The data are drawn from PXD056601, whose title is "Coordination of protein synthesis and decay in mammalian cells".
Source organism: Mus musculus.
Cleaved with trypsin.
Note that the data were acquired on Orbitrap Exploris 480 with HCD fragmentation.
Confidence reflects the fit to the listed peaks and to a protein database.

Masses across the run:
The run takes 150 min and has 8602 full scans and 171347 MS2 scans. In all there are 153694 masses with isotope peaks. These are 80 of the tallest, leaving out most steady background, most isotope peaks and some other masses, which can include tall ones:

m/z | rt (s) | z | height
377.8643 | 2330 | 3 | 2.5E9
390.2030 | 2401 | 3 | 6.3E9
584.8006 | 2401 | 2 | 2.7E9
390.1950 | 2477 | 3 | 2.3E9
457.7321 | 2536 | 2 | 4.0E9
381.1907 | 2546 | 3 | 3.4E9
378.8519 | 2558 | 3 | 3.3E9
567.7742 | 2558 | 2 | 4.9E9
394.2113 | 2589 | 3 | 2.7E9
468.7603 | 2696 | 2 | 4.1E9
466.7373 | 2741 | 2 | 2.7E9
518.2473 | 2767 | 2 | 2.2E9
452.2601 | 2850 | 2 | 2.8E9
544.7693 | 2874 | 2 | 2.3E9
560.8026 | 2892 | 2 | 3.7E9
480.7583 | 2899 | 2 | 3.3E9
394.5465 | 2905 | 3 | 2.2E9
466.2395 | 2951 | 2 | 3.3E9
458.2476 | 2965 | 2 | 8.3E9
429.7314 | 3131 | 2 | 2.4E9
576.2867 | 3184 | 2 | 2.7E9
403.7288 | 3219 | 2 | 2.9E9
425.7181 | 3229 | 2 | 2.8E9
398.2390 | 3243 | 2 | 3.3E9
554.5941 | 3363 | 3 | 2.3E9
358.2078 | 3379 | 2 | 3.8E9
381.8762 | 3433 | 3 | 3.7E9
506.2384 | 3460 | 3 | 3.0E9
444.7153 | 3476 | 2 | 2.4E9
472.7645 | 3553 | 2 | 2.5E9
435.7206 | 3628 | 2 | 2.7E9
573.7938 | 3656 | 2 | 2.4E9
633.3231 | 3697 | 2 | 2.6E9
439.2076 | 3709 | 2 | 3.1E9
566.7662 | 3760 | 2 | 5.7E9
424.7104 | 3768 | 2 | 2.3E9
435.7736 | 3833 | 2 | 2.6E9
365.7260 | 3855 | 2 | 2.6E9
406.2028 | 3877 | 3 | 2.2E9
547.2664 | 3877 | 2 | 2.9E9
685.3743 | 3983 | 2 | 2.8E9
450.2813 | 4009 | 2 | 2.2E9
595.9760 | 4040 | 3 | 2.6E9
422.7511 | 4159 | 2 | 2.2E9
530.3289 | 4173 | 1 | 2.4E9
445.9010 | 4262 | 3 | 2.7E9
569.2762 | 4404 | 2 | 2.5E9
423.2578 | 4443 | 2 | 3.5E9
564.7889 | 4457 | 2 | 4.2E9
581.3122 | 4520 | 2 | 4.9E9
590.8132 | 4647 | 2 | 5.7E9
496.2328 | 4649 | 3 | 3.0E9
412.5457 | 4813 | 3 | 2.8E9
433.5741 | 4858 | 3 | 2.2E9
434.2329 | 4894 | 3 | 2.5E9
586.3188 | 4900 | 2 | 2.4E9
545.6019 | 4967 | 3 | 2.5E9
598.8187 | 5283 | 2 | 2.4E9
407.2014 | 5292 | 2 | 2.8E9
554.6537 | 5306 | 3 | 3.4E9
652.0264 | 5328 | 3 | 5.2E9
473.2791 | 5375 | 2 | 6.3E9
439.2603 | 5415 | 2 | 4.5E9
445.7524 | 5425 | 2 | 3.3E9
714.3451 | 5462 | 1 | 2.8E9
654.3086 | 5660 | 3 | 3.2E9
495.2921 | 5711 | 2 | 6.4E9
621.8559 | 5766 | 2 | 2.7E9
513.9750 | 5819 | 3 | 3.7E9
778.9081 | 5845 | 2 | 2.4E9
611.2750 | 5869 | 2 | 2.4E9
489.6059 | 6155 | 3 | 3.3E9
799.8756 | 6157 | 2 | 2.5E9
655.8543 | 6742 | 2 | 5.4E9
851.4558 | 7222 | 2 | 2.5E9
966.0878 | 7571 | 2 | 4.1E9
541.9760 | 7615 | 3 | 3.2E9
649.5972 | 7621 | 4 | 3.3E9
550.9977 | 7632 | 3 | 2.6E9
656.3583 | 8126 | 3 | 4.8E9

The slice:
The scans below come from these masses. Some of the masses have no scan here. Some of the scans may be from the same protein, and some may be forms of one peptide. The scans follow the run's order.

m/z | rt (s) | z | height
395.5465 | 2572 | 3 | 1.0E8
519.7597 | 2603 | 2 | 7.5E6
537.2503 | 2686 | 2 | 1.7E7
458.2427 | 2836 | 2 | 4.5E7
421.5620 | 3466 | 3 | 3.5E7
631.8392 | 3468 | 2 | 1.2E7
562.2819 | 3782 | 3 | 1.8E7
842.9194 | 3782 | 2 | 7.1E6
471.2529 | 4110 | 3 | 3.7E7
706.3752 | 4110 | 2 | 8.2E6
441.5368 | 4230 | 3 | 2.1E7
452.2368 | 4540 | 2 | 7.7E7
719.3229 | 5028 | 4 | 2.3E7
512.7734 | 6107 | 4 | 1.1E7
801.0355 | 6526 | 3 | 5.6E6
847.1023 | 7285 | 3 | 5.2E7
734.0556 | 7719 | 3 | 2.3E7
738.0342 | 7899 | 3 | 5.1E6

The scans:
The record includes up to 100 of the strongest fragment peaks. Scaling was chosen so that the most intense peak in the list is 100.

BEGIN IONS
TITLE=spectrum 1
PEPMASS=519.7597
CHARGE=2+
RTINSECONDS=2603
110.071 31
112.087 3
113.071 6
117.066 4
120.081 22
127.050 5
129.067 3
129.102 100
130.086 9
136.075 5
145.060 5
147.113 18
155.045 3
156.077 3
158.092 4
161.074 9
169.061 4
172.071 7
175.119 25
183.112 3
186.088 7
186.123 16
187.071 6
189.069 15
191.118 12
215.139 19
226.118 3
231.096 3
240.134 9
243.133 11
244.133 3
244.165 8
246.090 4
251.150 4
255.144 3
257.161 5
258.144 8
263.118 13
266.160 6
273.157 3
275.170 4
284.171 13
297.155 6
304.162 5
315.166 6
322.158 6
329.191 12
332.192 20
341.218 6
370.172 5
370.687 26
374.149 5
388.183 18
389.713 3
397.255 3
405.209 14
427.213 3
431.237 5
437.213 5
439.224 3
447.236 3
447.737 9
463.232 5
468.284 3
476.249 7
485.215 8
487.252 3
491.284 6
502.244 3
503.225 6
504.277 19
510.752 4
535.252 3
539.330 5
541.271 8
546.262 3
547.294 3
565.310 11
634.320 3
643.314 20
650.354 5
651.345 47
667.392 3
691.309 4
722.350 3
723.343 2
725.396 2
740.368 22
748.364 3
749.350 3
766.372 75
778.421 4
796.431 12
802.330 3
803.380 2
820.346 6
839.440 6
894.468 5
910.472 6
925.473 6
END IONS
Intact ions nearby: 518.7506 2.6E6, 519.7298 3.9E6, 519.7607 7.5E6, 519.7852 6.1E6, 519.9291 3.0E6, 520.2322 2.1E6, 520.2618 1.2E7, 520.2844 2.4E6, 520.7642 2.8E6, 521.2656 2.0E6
Peak identities: 175.119 is y1; 304.162 is y2; 405.209 is y3; 504.277 is y4; 651.345 is y5; 766.372 is y6; 894.468 is y7; 447.737 is y7++; 476.249 is y8++; 145.060 is b2; 273.157 is b3; 388.183 is b4; 535.252 is b5; 634.320 is b6; 158.092 is y1-NH3; 487.252 is y4-NH3; 748.364 is y6-H2O; 749.350 is y6-NH3; 439.224 is y7-NH3++; 127.050 is b2-H2O; 255.144 is b3-H2O; 370.172 is b4-H2O; 117.066 is a2; 112.087 is immonium R-NH3; 120.081 is immonium F
Peptide call: SGKDFVTER (0.90)
Source protein: Phosphomevalonate kinase (Pmvk, Q9D1G2)
Further peaks fit a co-eluting peptide: LEEQAALHK, charge 2, m/z 519.78; its peaks: 147.113 is y1; 243.133 is b2; 284.171 is y2; 397.255 is y3; 539.330 is y5; 667.392 is y6; 796.431 is y7; 925.473 is y8

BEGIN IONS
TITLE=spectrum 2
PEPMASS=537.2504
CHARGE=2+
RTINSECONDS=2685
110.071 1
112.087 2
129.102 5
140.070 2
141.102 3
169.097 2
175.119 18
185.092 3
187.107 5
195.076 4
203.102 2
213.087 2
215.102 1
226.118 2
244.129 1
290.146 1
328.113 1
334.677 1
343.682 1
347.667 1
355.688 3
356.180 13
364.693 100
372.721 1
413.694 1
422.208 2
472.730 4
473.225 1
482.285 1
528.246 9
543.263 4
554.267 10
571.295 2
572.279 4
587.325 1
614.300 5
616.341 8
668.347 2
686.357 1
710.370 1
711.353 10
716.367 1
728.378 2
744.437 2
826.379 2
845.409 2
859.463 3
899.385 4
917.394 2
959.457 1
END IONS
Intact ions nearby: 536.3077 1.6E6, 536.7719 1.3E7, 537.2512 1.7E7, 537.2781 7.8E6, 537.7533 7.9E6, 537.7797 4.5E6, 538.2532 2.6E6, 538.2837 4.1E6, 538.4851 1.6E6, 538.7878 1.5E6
Peak identities: 175.119 is y1; 290.146 is y2; 728.378 is y6; 364.693 is y6++; 422.208 is y7++; 472.730 is y8++; 899.385 is b8; 543.263 is y4-NH3; 614.300 is y5-NH3; 710.370 is y6-H2O; 711.353 is y6-NH3; 355.688 is y6-H2O++; 356.180 is y6-NH3++; 826.379 is y7-NH3; 413.694 is y7-NH3++; 213.087 is b2-H2O; 328.113 is b3-H2O; 203.102 is a2; 528.246 is precursor-H2O++; 141.102 is internal-PA-CO; 169.097 is internal-PA; 554.267 is internal-PANRD; 112.087 is immonium R-NH3
Peptide call: ETDPANRDR (0.99)
Source protein: Gelsolin (Gsn, P13020)

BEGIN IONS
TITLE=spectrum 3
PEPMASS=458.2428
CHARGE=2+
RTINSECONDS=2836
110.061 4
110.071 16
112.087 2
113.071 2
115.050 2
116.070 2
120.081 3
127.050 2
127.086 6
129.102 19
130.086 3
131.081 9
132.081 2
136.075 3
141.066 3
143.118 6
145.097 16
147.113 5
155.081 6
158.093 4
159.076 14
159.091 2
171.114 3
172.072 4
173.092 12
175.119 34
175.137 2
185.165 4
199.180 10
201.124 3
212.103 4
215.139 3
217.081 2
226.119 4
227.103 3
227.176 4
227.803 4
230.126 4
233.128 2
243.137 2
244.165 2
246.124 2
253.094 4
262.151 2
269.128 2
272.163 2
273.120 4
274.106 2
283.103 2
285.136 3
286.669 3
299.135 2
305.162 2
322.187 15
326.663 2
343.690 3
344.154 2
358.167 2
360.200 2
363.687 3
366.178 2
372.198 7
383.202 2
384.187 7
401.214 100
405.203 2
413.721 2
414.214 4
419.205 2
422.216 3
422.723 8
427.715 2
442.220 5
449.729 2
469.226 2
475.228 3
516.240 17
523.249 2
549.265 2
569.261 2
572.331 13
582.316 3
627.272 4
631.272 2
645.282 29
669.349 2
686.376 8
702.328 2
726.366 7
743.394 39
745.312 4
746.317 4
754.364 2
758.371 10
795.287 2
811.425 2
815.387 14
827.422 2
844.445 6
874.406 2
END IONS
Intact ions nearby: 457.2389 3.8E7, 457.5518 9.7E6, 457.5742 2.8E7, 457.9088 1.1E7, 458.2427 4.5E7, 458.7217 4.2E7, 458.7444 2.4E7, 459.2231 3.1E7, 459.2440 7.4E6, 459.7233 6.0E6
Peak identities: 175.119 is y1; 322.187 is y2; 572.331 is y4; 286.669 is y4++; 686.376 is y5; 343.690 is y5++; 743.394 is y6; 372.198 is y6++; 844.445 is y7; 422.723 is y7++; 173.092 is b2; 344.154 is b4; 158.093 is y1-NH3; 305.162 is y2-NH3; 442.220 is y3-NH3; 669.349 is y5-NH3; 726.366 is y6-NH3; 363.687 is y6-NH3++; 827.422 is y7-NH3; 413.721 is y7-H2O++; 414.214 is y7-NH3++; 155.081 is b2-H2O; 212.103 is b3-H2O; 145.097 is a2; 449.729 is precursor-NH3++; 273.120 is internal-TGN; 422.216 is internal-GNLH; 110.071 is immonium H; 112.087 is immonium R-NH3; 120.081 is immonium F
Peptide call: ATGNLHFR (0.99)
Source protein: Ceramide synthase 5 (Cers5, Q9D6K9)
Further peaks fit a co-eluting peptide: ILVGNKNDDPER, charge 3, m/z 457.24; its peaks: 227.176 is b2; 401.214 is y3; 516.240 is y4; 631.272 is y5; 745.312 is y6

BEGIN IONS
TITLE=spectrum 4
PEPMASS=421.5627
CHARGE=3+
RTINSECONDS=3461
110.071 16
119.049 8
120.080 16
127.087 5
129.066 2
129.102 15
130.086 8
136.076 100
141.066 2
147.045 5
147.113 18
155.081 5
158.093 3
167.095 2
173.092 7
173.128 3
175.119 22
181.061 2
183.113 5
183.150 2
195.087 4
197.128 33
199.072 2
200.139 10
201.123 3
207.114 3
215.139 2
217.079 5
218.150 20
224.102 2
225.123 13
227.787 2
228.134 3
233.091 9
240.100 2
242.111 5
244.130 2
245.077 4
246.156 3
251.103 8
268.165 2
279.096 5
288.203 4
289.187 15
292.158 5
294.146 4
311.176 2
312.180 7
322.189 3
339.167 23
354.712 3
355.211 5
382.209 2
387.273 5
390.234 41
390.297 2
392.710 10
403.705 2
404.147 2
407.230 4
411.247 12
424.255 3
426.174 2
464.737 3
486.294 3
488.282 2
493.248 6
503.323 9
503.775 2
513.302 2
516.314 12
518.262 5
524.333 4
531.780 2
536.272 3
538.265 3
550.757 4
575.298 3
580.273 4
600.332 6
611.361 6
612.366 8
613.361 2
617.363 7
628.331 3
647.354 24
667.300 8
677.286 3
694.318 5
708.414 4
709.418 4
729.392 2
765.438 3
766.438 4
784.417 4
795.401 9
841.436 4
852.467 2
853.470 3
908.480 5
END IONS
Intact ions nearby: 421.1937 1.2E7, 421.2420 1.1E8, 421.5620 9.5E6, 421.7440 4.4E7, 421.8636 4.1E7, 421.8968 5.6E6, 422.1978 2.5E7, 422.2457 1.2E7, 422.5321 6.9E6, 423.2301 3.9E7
Peak identities: 175.119 is y1; 246.156 is y2; 538.265 is y4; 667.300 is y5; 795.401 is y6; 908.480 is y7; 531.780 is y9++; 575.298 is y10++; 201.123 is b2; 158.093 is y1-NH3; 183.113 is b2-H2O; 536.272 is b10-NH3++; 173.128 is a2; 224.102 is internal-SGP-H2O; 242.111 is internal-SGP; 268.165 is internal-GPL; 136.076 is immonium Y
Peptide call: LSGPLKEEYAR (0.99)
Source protein: Phosphomevalonate kinase (Pmvk, Q9D1G2)
Further peaks fit a co-eluting peptide: YDGSGHMEVLR, charge 3, m/z 421.86; its peaks: 279.096 is b2; 288.203 is y2; 387.273 is y3; 516.314 is y4; 647.354 is y5; 784.417 is y6; 841.436 is y7

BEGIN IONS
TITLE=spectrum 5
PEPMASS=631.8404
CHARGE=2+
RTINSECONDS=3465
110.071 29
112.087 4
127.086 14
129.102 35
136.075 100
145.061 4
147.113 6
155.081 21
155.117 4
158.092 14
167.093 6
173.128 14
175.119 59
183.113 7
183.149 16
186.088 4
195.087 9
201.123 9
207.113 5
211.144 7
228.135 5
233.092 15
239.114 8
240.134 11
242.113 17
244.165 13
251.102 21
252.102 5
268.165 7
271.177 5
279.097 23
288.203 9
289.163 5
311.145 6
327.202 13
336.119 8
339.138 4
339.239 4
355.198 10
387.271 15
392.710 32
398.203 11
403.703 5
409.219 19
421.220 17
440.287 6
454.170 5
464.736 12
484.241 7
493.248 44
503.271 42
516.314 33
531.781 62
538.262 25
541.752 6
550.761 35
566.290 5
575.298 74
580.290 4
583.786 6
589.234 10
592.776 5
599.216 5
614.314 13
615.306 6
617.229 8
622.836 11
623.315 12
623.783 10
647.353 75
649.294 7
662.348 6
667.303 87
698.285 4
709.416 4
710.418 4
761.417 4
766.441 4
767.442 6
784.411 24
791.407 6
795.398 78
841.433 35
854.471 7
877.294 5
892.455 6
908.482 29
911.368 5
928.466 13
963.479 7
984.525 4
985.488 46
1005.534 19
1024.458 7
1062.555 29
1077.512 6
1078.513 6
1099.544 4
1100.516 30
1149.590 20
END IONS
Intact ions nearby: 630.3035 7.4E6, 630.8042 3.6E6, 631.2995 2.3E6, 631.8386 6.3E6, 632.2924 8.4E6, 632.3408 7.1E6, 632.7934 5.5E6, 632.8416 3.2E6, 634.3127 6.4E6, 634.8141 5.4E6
Same neutral mass as scan 4, at another charge and at about the same time. Recurring here: that scan's b2, y1, y4, y5, y6, y7, y9++ and y10++.
Peak identities: 175.119 is y1; 409.219 is y3; 538.262 is y4; 667.303 is y5; 795.398 is y6; 398.203 is y6++; 908.482 is y7; 1005.534 is y8; 503.271 is y8++; 1062.555 is y9; 531.781 is y9++; 1149.590 is y10; 575.298 is y10++; 201.123 is b2; 355.198 is b4; 158.092 is y1-NH3; 649.294 is y5-H2O; 566.290 is y10-H2O++; 183.113 is b2-H2O; 240.134 is b3-H2O; 173.128 is a2; 327.202 is a4; 622.836 is precursor-H2O++; 127.086 is internal-GP-CO; 145.061 is internal-SG; 155.081 is internal-GP; 183.149 is internal-PL-CO; 211.144 is internal-PL; 242.113 is internal-SGP; 268.165 is internal-GPL; 339.239 is internal-PLK; 112.087 is immonium R-NH3; 136.075 is immonium Y
Peptide call: LSGPLKEEYAR (0.99)
Source protein: Phosphomevalonate kinase (Pmvk, Q9D1G2)
Further peaks fit a co-eluting peptide: YDGSGHMEVLR, charge 2, m/z 632.29; its peaks: 279.097 is b2; 288.203 is y2; 336.119 is b3; 387.271 is y3; 516.314 is y4; 617.229 is b6; 647.353 is y5; 784.411 is y6; 841.433 is y7; 928.466 is y8; 985.488 is y9; 1100.516 is y10

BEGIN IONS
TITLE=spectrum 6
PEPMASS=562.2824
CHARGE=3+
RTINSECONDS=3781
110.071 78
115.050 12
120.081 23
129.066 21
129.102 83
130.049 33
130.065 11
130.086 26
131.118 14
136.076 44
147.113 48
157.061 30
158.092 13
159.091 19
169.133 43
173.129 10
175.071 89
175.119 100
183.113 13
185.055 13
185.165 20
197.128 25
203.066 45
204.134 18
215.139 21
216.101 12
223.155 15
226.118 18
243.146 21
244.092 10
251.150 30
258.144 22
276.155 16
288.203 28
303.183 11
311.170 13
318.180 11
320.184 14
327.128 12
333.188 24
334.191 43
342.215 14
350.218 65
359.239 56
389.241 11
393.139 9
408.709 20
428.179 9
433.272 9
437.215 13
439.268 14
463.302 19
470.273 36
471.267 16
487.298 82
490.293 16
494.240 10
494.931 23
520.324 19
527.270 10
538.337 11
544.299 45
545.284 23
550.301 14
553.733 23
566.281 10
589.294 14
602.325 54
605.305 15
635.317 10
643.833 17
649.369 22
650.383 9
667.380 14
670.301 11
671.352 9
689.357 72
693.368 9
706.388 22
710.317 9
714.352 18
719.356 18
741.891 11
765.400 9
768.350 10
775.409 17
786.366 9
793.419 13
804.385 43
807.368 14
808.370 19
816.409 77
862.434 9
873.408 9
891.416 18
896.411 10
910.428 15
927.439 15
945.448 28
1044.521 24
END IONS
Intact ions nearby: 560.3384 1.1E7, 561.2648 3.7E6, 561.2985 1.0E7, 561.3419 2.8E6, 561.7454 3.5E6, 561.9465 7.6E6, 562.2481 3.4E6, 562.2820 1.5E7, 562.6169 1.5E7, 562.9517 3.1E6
Peak identities: 147.113 is y1; 276.155 is y2; 389.241 is y3; 719.356 is y6; 816.409 is y7; 408.709 is y7++; 945.448 is y8; 1044.521 is y9; 643.833 is y11++; 693.368 is y12++; 741.891 is y13++; 494.931 is y13+++; 203.066 is b2; 129.102 is y1-H2O; 130.086 is y1-NH3; 258.144 is y2-H2O; 927.439 is y8-H2O; 635.317 is y11-NH3++; 185.055 is b2-H2O; 175.071 is a2; 311.170 is internal-PVN; 327.128 is internal-PND; 342.215 is internal-VNK; 428.179 is internal-PNDT; 439.268 is internal-PVNK; 538.337 is internal-PVNKV; 667.380 is internal-PVNKVE; 670.301 is internal-PNDTLE
Peptide call: DSPVNKVEPNDTLEK (0.99)
Source protein: Ceramide synthase 5 (Cers5, Q9D6K9)
Further peaks fit a co-eluting peptide: VIHLGEGSSDSDQAIR, charge 3, m/z 561.95; its peaks: 175.119 is y1; 288.203 is y2; 350.218 is b3; 359.239 is y3; 463.302 is b4; 487.298 is y4; 520.324 is b5; 602.325 is y5; 649.369 is b6; 689.357 is y6; 706.388 is b7; 793.419 is b8; 804.385 is y7; 891.416 is y8

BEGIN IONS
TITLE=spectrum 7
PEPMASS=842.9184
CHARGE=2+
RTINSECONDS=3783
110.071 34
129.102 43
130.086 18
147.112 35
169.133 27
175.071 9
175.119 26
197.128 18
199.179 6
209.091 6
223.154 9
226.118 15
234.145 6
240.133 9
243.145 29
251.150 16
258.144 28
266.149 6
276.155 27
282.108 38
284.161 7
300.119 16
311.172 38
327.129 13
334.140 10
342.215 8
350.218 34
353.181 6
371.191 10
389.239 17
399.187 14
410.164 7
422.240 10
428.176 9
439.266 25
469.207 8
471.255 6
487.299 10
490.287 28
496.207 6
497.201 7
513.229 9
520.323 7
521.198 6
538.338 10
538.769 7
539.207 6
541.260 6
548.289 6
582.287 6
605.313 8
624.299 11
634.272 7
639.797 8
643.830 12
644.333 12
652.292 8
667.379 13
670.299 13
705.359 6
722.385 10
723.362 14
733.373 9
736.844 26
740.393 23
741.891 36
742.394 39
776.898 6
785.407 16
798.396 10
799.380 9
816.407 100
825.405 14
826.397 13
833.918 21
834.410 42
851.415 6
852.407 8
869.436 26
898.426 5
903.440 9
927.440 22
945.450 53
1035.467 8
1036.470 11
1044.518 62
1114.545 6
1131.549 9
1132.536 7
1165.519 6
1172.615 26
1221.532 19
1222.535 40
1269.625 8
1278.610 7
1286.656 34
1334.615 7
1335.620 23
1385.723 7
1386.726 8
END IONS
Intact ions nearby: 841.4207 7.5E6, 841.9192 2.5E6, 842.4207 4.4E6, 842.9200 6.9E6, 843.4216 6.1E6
Same neutral mass as scan 6, at another charge and at about the same time. The peaks in common include scan 6's y1, y2, y3, y7, y8, y9, y11++ and y13++.
Peak identities: 147.112 is y1; 276.155 is y2; 389.239 is y3; 490.287 is y4; 605.313 is y5; 816.407 is y7; 945.450 is y8; 1044.518 is y9; 1172.615 is y10; 1286.656 is y11; 643.830 is y11++; 1385.723 is y12; 741.891 is y13++; 785.407 is y14++; 300.119 is b3; 399.187 is b4; 513.229 is b5; 740.393 is b7; 869.436 is b8; 129.102 is y1-H2O; 130.086 is y1-NH3; 258.144 is y2-H2O; 798.396 is y7-H2O; 799.380 is y7-NH3; 927.440 is y8-H2O; 1269.625 is y11-NH3; 733.373 is y13-NH3++; 776.898 is y14-NH3++; 282.108 is b3-H2O; 496.207 is b5-NH3; 624.299 is b6-NH3; 722.385 is b7-H2O; 723.362 is b7-NH3; 852.407 is b8-NH3; 639.797 is b12-H2O++; 175.071 is a2; 371.191 is a4; 833.918 is precursor-H2O++; 834.410 is precursor-NH3++; 169.133 is internal-PV-CO; 197.128 is internal-PV; 243.145 is internal-NK; 266.149 is internal-SPV-H2O; 284.161 is internal-SPV; 311.172 is internal-PVN; 327.129 is internal-PND; 342.215 is internal-VNK; 428.176 is internal-PNDT; 439.266 is internal-PVNK; 471.255 is internal-NKVE; 538.338 is internal-PVNKV; 541.260 is internal-PNDTL; 667.379 is internal-PVNKVE; 670.299 is internal-PNDTLE; 644.333 is y11++ isotope; 742.394 is y13++ isotope; 1386.726 is y12 isotope
Peptide call: DSPVNKVEPNDTLEK (0.99)
Source protein: Ceramide synthase 5 (Cers5, Q9D6K9)

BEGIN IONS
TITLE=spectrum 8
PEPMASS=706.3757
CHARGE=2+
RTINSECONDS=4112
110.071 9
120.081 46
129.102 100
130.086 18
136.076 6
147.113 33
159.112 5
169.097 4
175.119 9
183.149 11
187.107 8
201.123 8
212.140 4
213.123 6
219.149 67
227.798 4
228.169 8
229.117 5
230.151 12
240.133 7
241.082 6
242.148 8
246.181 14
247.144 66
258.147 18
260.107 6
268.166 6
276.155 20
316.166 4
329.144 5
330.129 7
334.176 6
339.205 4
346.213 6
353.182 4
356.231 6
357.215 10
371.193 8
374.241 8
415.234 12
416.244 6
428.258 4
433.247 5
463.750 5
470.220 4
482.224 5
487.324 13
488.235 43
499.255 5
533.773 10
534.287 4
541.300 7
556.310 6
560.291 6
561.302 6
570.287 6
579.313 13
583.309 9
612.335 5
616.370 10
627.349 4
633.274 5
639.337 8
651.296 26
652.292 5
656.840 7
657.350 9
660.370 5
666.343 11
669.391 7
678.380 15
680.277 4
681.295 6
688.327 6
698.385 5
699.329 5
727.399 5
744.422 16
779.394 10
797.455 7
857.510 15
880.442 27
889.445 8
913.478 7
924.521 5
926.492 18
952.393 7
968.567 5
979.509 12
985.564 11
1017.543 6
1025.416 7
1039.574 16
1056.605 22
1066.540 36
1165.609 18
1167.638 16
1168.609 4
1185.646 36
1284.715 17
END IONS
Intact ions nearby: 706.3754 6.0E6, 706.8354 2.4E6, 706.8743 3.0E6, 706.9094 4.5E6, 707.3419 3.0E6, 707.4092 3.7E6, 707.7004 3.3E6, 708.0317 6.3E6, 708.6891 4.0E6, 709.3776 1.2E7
Peak identities: 147.113 is y1; 276.155 is y2; 488.235 is y4; 651.296 is y5; 779.394 is y6; 880.442 is y7; 979.509 is y8; 1066.540 is y9; 533.773 is y9++; 1165.609 is y10; 583.309 is y10++; 656.840 is y11++; 247.144 is b2; 346.213 is b3; 433.247 is b4; 924.521 is b8; 129.102 is y1-H2O; 130.086 is y1-NH3; 258.147 is y2-H2O; 470.220 is y4-H2O; 415.234 is b4-H2O; 744.422 is b7-NH3; 560.291 is b10-NH3++; 219.149 is a2; 159.112 is internal-VS-CO; 169.097 is internal-VS-H2O; 187.107 is internal-VS; 201.123 is internal-VT; 212.140 is internal-TK-H2O; 230.151 is internal-TK; 316.166 is internal-FVS-H2O; 334.176 is internal-FVS; 120.081 is immonium F; 136.076 is immonium Y
Peptide call: VFVSVTKYPDEK (0.99)
Source protein: Ceramide synthase 5 (Cers5, Q9D6K9)
Further peaks fit a co-eluting peptide: KVEAQLQELQVK, charge 2, m/z 706.91; its peaks: 228.169 is b2; 246.181 is y2; 357.215 is b3; 374.241 is y3; 487.324 is y4; 556.310 is b5; 616.370 is y5; 669.391 is b6; 797.455 is b7; 857.510 is y7; 926.492 is b8; 985.564 is y8; 1039.574 is b9; 1056.605 is y9; 1167.638 is b10; 1185.646 is y10; 1284.715 is y11

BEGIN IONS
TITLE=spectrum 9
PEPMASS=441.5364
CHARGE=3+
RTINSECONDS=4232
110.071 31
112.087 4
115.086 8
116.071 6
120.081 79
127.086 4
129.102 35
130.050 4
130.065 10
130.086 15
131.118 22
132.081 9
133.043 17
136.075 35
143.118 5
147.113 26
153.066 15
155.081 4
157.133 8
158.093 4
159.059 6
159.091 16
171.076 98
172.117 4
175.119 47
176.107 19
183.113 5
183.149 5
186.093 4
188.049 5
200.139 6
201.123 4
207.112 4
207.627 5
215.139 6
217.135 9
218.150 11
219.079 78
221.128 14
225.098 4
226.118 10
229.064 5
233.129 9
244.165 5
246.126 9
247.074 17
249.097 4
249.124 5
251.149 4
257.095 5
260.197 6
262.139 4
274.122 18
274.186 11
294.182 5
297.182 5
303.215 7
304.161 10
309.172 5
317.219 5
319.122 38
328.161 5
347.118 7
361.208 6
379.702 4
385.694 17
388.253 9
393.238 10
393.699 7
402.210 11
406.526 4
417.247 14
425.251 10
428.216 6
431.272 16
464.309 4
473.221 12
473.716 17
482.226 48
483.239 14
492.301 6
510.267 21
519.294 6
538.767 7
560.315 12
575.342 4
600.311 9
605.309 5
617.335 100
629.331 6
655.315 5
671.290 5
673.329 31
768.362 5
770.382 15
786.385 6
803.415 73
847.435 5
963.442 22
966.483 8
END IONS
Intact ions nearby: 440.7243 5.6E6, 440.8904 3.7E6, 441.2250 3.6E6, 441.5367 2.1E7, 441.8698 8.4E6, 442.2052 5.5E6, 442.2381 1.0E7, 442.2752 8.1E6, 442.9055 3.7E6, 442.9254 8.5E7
Peak identities: 175.119 is y1; 303.215 is y2; 431.272 is y3; 560.315 is y4; 617.335 is y5; 309.172 is y5++; 803.415 is y6; 402.210 is y6++; 963.442 is y7; 482.226 is y7++; 538.767 is y8++; 247.074 is b2; 158.093 is y1-NH3; 207.627 is y3-NH3++; 600.311 is y5-NH3; 786.385 is y6-NH3; 393.699 is y6-NH3++; 473.221 is y7-H2O++; 473.716 is y7-NH3++; 229.064 is b2-H2O; 219.079 is a2; 112.087 is immonium R-NH3; 133.043 is immonium C(cam); 159.091 is immonium W
Peptide call: DMIC(cam)WGEQKR (0.99)
Source protein: Phosphomevalonate kinase (Pmvk, Q9D1G2)
Further peaks fit a co-eluting peptide: RVHVTQEDFEMAVAK, charge 4, m/z 440.73; its peaks: 147.113 is y1; 218.150 is y2; 317.219 is y3; 388.253 is y4; 393.238 is b3; 492.301 is b4; 519.294 is y5

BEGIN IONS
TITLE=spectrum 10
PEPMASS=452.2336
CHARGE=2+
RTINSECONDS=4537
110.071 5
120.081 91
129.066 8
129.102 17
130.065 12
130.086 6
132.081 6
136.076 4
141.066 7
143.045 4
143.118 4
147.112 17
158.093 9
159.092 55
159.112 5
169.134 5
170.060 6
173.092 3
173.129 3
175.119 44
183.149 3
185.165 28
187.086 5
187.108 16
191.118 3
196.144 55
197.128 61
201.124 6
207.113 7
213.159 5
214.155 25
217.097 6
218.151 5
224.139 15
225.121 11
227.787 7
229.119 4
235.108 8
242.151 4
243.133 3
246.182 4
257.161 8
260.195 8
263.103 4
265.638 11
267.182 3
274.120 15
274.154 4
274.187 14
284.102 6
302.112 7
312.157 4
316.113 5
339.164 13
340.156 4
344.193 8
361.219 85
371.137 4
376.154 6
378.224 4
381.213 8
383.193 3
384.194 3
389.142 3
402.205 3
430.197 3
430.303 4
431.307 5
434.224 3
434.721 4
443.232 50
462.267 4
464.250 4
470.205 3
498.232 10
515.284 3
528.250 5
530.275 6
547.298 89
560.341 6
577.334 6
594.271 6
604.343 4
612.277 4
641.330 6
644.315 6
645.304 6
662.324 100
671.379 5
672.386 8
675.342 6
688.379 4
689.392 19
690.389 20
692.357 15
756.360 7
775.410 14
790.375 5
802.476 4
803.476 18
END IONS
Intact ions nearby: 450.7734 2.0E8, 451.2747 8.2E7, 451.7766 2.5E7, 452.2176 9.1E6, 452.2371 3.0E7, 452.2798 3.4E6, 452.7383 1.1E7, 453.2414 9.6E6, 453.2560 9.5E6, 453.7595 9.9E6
Peak identities: 175.119 is y1; 274.187 is y2; 361.219 is y3; 547.298 is y4; 274.154 is y4++; 662.324 is y5; 775.410 is y6; 242.151 is b2; 158.093 is y1-NH3; 257.161 is y2-NH3; 344.193 is y3-NH3; 530.275 is y4-NH3; 265.638 is y4-NH3++; 644.315 is y5-H2O; 645.304 is y5-NH3; 224.139 is b2-H2O; 225.121 is b2-NH3; 339.164 is b3-H2O; 612.277 is b5-H2O; 214.155 is a2; 443.232 is precursor-H2O++; 159.112 is internal-SV-CO; 187.108 is internal-SV; 201.124 is internal-LD-CO; 229.119 is internal-LD; 274.120 is internal-WS; 302.112 is internal-DW; 371.137 is internal-DWS-H2O; 389.142 is internal-DWS; 159.092 is immonium W
Peptide call: QLDWSVR (0.90)
Source protein: Ceramide synthase 5 (Cers5, Q9D6K9)

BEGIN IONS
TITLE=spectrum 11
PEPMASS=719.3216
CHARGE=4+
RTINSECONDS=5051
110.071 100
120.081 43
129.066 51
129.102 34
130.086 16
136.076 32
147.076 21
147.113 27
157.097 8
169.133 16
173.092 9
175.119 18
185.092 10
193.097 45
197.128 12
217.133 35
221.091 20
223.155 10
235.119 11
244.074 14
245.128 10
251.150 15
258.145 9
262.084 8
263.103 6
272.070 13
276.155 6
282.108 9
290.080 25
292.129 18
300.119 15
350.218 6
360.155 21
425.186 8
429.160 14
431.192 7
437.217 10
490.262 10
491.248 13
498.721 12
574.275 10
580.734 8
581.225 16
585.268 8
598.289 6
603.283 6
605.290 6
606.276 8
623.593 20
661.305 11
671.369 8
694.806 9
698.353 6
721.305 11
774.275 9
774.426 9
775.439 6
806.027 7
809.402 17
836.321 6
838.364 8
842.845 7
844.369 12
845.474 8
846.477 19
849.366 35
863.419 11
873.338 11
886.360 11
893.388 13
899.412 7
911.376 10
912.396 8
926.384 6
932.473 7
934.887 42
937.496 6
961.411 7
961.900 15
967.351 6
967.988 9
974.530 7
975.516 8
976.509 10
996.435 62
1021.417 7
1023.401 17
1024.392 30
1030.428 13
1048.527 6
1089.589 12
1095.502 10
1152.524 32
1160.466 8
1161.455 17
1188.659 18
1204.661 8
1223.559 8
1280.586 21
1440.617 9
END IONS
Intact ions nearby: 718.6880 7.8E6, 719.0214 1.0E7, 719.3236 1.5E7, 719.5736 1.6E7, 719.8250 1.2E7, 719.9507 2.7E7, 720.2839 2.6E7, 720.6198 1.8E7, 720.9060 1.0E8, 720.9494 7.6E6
Peak identities: 147.113 is y1; 276.155 is y2; 491.248 is y5; 606.276 is y6; 721.305 is y7; 836.321 is y8; 967.351 is y9; 1024.392 is y10; 1161.455 is y11; 581.225 is y11++; 911.376 is y18++; 961.900 is y19++; 1030.428 is y20++; 806.027 is y24+++; 844.369 is y25+++; 893.388 is y26+++; 197.128 is b2; 129.102 is y1-H2O; 130.086 is y1-NH3; 258.145 is y2-H2O; 1021.417 is y20-H2O++; 169.133 is a2; 360.155 is internal-PFD; 431.192 is internal-PFDA; 603.283 is internal-PFDAAT; 110.071 is immonium H; 120.081 is immonium F
Peptide call: VPFDAATLHTSTAMAAQHGMDDDGTGQ(deam)K (0.98)
Source protein: Gelsolin (Gsn, P13020)

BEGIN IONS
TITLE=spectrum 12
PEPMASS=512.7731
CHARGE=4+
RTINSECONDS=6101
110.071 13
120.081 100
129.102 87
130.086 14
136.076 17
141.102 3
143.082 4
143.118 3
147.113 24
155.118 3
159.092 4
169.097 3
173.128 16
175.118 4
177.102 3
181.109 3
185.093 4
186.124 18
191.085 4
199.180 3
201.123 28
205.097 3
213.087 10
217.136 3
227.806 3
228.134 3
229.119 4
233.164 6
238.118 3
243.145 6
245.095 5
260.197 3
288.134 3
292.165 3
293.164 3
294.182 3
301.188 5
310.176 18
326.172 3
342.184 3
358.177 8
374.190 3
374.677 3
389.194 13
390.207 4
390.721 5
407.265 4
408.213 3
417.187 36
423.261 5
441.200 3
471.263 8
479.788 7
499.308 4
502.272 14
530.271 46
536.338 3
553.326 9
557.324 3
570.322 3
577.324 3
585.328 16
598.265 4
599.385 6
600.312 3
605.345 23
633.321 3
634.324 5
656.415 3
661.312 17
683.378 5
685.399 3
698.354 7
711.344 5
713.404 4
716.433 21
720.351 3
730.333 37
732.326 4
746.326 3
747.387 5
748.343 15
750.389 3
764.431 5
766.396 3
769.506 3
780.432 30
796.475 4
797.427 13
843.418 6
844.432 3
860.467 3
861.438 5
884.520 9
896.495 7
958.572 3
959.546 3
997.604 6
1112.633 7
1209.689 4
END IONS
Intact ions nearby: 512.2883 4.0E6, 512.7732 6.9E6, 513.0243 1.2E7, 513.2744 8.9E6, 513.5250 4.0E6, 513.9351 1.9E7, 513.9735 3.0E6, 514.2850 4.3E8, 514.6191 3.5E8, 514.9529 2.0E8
Peak identities: 147.113 is y1; 310.176 is y2; 423.261 is y3; 536.338 is y4; 683.378 is y5; 780.432 is y6; 390.721 is y6++; 585.328 is y10++; 129.102 is y1-H2O; 130.086 is y1-NH3; 292.165 is y2-H2O; 716.433 is y6-CH4SO; 958.572 is y9-CH4SO; 553.326 is y10-CH4SO++; 417.187 is b4-H2O; 530.271 is b5-H2O; 661.312 is b6-H2O; 748.343 is b7-H2O; 374.677 is b7-H2O++; 861.438 is b8-H2O; 243.145 is internal-GGK; 358.177 is internal-PM(ox)I; 471.263 is internal-PM(ox)II; 634.324 is internal-PM(ox)IIY; 110.071 is immonium H; 120.081 is immonium F; 136.076 is immonium Y
Peptide call: EPAHLMSLFGGKPM(ox)IIYK (0.90)
Source protein: Gelsolin (Gsn, P13020)

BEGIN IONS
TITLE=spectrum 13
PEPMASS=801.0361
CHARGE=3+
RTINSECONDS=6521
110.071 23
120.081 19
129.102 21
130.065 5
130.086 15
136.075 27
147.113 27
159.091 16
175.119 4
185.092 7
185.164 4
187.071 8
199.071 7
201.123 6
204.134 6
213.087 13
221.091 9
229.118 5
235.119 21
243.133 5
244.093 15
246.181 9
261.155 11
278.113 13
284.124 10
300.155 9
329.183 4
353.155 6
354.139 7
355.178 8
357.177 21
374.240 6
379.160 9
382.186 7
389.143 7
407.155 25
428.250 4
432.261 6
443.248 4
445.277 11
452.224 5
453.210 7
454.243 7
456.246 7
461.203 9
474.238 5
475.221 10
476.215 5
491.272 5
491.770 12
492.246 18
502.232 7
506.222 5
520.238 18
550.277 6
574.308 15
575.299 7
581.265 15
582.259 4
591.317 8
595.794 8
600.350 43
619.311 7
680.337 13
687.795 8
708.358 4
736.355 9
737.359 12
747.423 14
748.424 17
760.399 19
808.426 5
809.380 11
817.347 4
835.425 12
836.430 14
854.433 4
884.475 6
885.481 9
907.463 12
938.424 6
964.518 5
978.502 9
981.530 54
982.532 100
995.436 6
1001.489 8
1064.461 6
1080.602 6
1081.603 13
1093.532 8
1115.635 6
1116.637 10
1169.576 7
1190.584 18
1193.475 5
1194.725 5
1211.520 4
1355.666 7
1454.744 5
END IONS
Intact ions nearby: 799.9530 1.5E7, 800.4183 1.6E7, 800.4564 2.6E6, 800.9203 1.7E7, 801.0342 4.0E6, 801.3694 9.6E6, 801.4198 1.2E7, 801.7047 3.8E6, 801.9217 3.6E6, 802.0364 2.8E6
Peak identities: 147.113 is y1; 204.134 is y2; 261.155 is y3; 374.240 is y4; 445.277 is y5; 760.399 is y7; 907.463 is y8; 454.243 is y8++; 978.502 is y9; 1093.532 is y10; 1190.584 is y11; 595.794 is y11++; 354.139 is b3; 453.210 is b4; 581.265 is b5; 680.337 is b6; 809.380 is b7; 938.424 is b8; 995.436 is b9; 1211.520 is b11; 129.102 is y1-H2O; 130.086 is y1-NH3; 428.250 is y5-NH3; 199.071 is b2-H2O; 461.203 is b8-NH3++; 1064.461 is b10-H2O; 284.124 is internal-PDA; 357.177 is internal-QVE; 456.246 is internal-VQVE; 110.071 is immonium H; 120.081 is immonium F; 159.091 is immonium W
Peptide call: SQ(deam)HVQVEEGSEPDAFWEALGGK (0.55); or SQHVQ(deam)VEEGSEPDAFWEALGGK (0.40)
The fragments leave the site open.
Source protein: Gelsolin (Gsn, P13020)

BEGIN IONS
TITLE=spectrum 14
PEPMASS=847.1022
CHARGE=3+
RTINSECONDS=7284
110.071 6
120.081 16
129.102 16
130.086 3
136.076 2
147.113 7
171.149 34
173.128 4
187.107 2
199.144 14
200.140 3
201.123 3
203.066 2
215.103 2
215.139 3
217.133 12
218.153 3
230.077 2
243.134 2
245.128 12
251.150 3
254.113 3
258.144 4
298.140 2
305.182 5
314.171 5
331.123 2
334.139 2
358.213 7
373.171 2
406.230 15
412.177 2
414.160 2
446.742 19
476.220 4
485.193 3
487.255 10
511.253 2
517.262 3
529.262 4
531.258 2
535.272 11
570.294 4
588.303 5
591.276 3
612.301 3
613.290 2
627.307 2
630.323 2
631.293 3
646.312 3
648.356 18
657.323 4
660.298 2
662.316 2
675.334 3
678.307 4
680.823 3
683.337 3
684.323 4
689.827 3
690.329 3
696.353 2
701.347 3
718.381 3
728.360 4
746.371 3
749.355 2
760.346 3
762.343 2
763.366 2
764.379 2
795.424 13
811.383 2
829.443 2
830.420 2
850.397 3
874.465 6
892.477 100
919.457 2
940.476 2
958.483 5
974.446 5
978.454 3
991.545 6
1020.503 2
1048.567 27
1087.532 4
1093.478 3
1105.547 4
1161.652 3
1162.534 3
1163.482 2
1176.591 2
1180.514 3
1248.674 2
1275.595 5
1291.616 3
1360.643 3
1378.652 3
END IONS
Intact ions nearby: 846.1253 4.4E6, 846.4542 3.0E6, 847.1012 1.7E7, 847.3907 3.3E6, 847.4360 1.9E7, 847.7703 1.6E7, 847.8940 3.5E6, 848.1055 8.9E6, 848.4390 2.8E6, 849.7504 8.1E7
Peak identities: 147.113 is y1; 218.153 is y2; 305.182 is y3; 406.230 is y4; 535.272 is y5; 648.356 is y6; 795.424 is y7; 892.477 is y8; 446.742 is y8++; 991.545 is y9; 1048.567 is y10; 1161.652 is y11; 1248.674 is y12; 199.144 is b2; 314.171 is b3; 529.262 is b5; 701.347 is b7; 829.443 is b8; 958.483 is b9; 1105.547 is b10; 1176.591 is b11; 1291.616 is b12; 646.312 is b12++; 1378.652 is b13; 689.827 is b13++; 746.371 is b14++; 129.102 is y1-H2O; 130.086 is y1-NH3; 200.140 is y2-H2O; 201.123 is y2-NH3; 517.262 is y5-H2O; 874.465 is y8-H2O; 511.253 is b5-H2O; 612.301 is b6-H2O; 683.337 is b7-H2O; 684.323 is b7-NH3; 940.476 is b9-H2O; 1087.532 is b10-H2O; 1360.643 is b13-H2O; 680.823 is b13-H2O++; 171.149 is a2; 187.107 is internal-VD-CO; 203.066 is internal-DS; 215.103 is internal-VD; 215.139 is internal-LE-CO; 217.133 is internal-PF-CO; 230.077 is internal-DN; 243.134 is internal-LE; 245.128 is internal-PF; 258.144 is internal-KE; 331.123 is internal-DNT; 334.139 is internal-FAD; 358.213 is internal-PFL; 373.171 is internal-DSLG; 487.255 is internal-PFLE; 588.303 is internal-PFLET; 675.334 is internal-PFLETS; 120.081 is immonium F; 690.329 is b13++ isotope
Peptide call: VVDNTTAKEFADSLGVPFLETSAK (0.99)
Source protein: Ras-related protein Rab-1B (Rab1b, Q9D1G1)

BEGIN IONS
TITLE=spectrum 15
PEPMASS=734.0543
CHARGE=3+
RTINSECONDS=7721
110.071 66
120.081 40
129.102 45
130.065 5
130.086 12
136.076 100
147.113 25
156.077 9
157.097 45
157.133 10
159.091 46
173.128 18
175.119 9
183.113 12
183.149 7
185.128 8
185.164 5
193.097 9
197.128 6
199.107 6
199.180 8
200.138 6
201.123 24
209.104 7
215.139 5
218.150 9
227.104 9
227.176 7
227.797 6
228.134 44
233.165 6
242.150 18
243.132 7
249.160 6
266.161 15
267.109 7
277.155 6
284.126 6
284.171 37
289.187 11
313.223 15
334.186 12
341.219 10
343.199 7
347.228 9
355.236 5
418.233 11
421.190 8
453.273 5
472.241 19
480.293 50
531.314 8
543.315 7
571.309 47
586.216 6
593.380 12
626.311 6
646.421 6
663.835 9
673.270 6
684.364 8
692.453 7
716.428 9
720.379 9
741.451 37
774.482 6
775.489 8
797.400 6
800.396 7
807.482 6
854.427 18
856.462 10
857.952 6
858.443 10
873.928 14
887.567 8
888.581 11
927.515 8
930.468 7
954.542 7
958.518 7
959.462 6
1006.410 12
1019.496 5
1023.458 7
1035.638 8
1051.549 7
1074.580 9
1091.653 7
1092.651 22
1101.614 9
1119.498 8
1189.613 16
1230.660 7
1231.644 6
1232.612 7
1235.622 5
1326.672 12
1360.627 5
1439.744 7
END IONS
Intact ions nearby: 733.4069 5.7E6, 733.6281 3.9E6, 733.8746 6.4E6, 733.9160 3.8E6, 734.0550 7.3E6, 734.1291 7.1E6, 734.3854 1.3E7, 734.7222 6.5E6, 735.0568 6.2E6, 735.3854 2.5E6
Peak identities: 147.113 is y1; 218.150 is y2; 289.187 is y3; 418.233 is y4; 531.314 is y5; 266.161 is y5++; 741.451 is y7; 927.515 is y9; 1074.580 is y10; 1189.613 is y11; 1326.672 is y12; 663.835 is y12++; 1439.744 is y13; 720.379 is y13++; 800.396 is y14++; 873.928 is y15++; 930.468 is y16++; 157.097 is b2; 228.134 is b3; 341.219 is b4; 130.086 is y1-NH3; 201.123 is y2-NH3; 129.102 is a2; 200.138 is a3; 313.223 is a4; 242.150 is internal-GAL; 284.126 is internal-ADP; 355.236 is internal-GALI; 421.190 is internal-IFC(cam); 453.273 is internal-PLLE; 110.071 is immonium H; 120.081 is immonium F
Peptide call: VGALIFC(cam)LHDFADPLLEAAK (0.99)
Source protein: Ceramide synthase 5 (Cers5, Q9D6K9)
Further peaks fit a co-eluting peptide: DLKDVPEGYSLYLAHEFFDVLPVHK, charge 4, m/z 733.63; its peaks: 284.171 is y2; 472.241 is b4; 480.293 is y4; 571.309 is b5; 593.380 is y5; 797.400 is b7; 854.427 is b8; 954.542 is y8; 1101.614 is y9; 1230.660 is y10

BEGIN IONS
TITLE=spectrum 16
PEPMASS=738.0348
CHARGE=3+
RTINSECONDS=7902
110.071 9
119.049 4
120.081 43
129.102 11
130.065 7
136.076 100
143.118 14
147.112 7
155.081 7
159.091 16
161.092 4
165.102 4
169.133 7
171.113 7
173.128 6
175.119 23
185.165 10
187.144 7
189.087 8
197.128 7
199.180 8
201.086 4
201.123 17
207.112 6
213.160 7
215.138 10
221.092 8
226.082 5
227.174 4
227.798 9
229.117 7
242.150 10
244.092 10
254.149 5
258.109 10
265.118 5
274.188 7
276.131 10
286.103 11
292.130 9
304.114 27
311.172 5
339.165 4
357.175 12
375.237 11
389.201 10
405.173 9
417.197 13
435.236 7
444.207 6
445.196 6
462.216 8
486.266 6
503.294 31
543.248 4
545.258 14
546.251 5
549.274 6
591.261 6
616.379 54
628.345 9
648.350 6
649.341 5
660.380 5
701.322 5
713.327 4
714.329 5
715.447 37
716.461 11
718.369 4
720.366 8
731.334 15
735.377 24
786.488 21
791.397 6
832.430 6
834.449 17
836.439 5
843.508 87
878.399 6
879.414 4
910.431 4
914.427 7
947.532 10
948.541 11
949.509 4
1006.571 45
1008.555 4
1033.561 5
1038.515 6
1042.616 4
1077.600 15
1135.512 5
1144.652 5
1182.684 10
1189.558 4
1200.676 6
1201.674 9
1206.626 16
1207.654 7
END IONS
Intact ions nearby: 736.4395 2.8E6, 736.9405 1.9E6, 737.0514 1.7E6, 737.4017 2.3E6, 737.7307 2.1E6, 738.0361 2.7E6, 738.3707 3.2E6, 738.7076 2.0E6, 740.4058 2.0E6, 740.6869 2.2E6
Peak identities: 175.119 is y1; 274.188 is y2; 375.237 is y3; 503.294 is y4; 616.379 is y5; 715.447 is y6; 786.488 is y7; 843.508 is y8; 1006.571 is y9; 1077.600 is y10; 1206.626 is y11; 189.087 is b2; 304.114 is b3; 417.197 is b4; 545.258 is b5; 731.334 is b6; 878.399 is b7; 1135.512 is b9; 486.266 is y4-NH3; 286.103 is b3-H2O; 713.327 is b6-H2O; 161.092 is a2; 389.201 is a4; 143.118 is internal-AV-CO; 171.113 is internal-AV; 173.128 is internal-TV-CO; 185.165 is internal-VI-CO; 201.086 is internal-EA; 201.123 is internal-TV; 213.160 is internal-VI; 221.092 is internal-YG; 229.117 is internal-DI; 242.150 is internal-IQ; 258.109 is internal-QE; 292.130 is internal-AYG; 357.175 is internal-DIQ; 444.207 is internal-SDIQ; 462.216 is internal-QWF; 591.261 is internal-WFQE; 120.081 is immonium F; 136.076 is immonium Y; 159.091 is immonium W
Peptide call: TSDIQWFQEAYGAVIQTVR (0.99)
Source protein: Phosphomevalonate kinase (Pmvk, Q9D1G2)

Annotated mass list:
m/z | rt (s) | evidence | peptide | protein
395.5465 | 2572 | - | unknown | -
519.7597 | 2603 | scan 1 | SGKDFVTER | Pmvk
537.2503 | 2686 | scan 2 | ETDPANRDR | Gsn
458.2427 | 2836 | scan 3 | ATGNLHFR | Cers5
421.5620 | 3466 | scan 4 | LSGPLKEEYAR | Pmvk
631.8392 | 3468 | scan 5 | LSGPLKEEYAR | Pmvk
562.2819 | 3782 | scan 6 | DSPVNKVEPNDTLEK | Cers5
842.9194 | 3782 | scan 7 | DSPVNKVEPNDTLEK | Cers5
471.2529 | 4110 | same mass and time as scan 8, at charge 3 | VFVSVTKYPDEK | Cers5
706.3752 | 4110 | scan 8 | VFVSVTKYPDEK | Cers5
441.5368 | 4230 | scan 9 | DMIC(cam)WGEQKR | Pmvk
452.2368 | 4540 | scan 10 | QLDWSVR | Cers5
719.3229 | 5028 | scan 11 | VPFDAATLHTSTAMAAQHGMDDDGTGQ(deam)K | Gsn
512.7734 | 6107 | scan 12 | EPAHLMSLFGGKPM(ox)IIYK | Gsn
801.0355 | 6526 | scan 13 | SQ(deam)HVQVEEGSEPDAFWEALGGK (site uncertain) | Gsn
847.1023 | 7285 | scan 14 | VVDNTTAKEFADSLGVPFLETSAK | Rab1b
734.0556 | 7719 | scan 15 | VGALIFC(cam)LHDFADPLLEAAK | Cers5
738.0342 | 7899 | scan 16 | TSDIQWFQEAYGAVIQTVR | Pmvk

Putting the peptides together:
- Scans 1, 4, 5, 9 and 16: 4 peptides of Phosphomevalonate kinase (Pmvk, Q9D1G2). These scans cover residues 20-28, 43-53, 75-84 and 112-130 of its 192 residues.
- Scans 2, 11, 12 and 13: 4 peptides of Gelsolin (Gsn, P13020). These scans cover residues 418-445, 529-546, 625-646 and 730-738 of its 780 residues.
- Scans 3, 6, 7, 8, 10 and 15: 5 peptides of Ceramide synthase 5 (Cers5, Q9D6K9). These scans cover residues 80-106, 114-120, 239-258 and 398-405 of its 414 residues.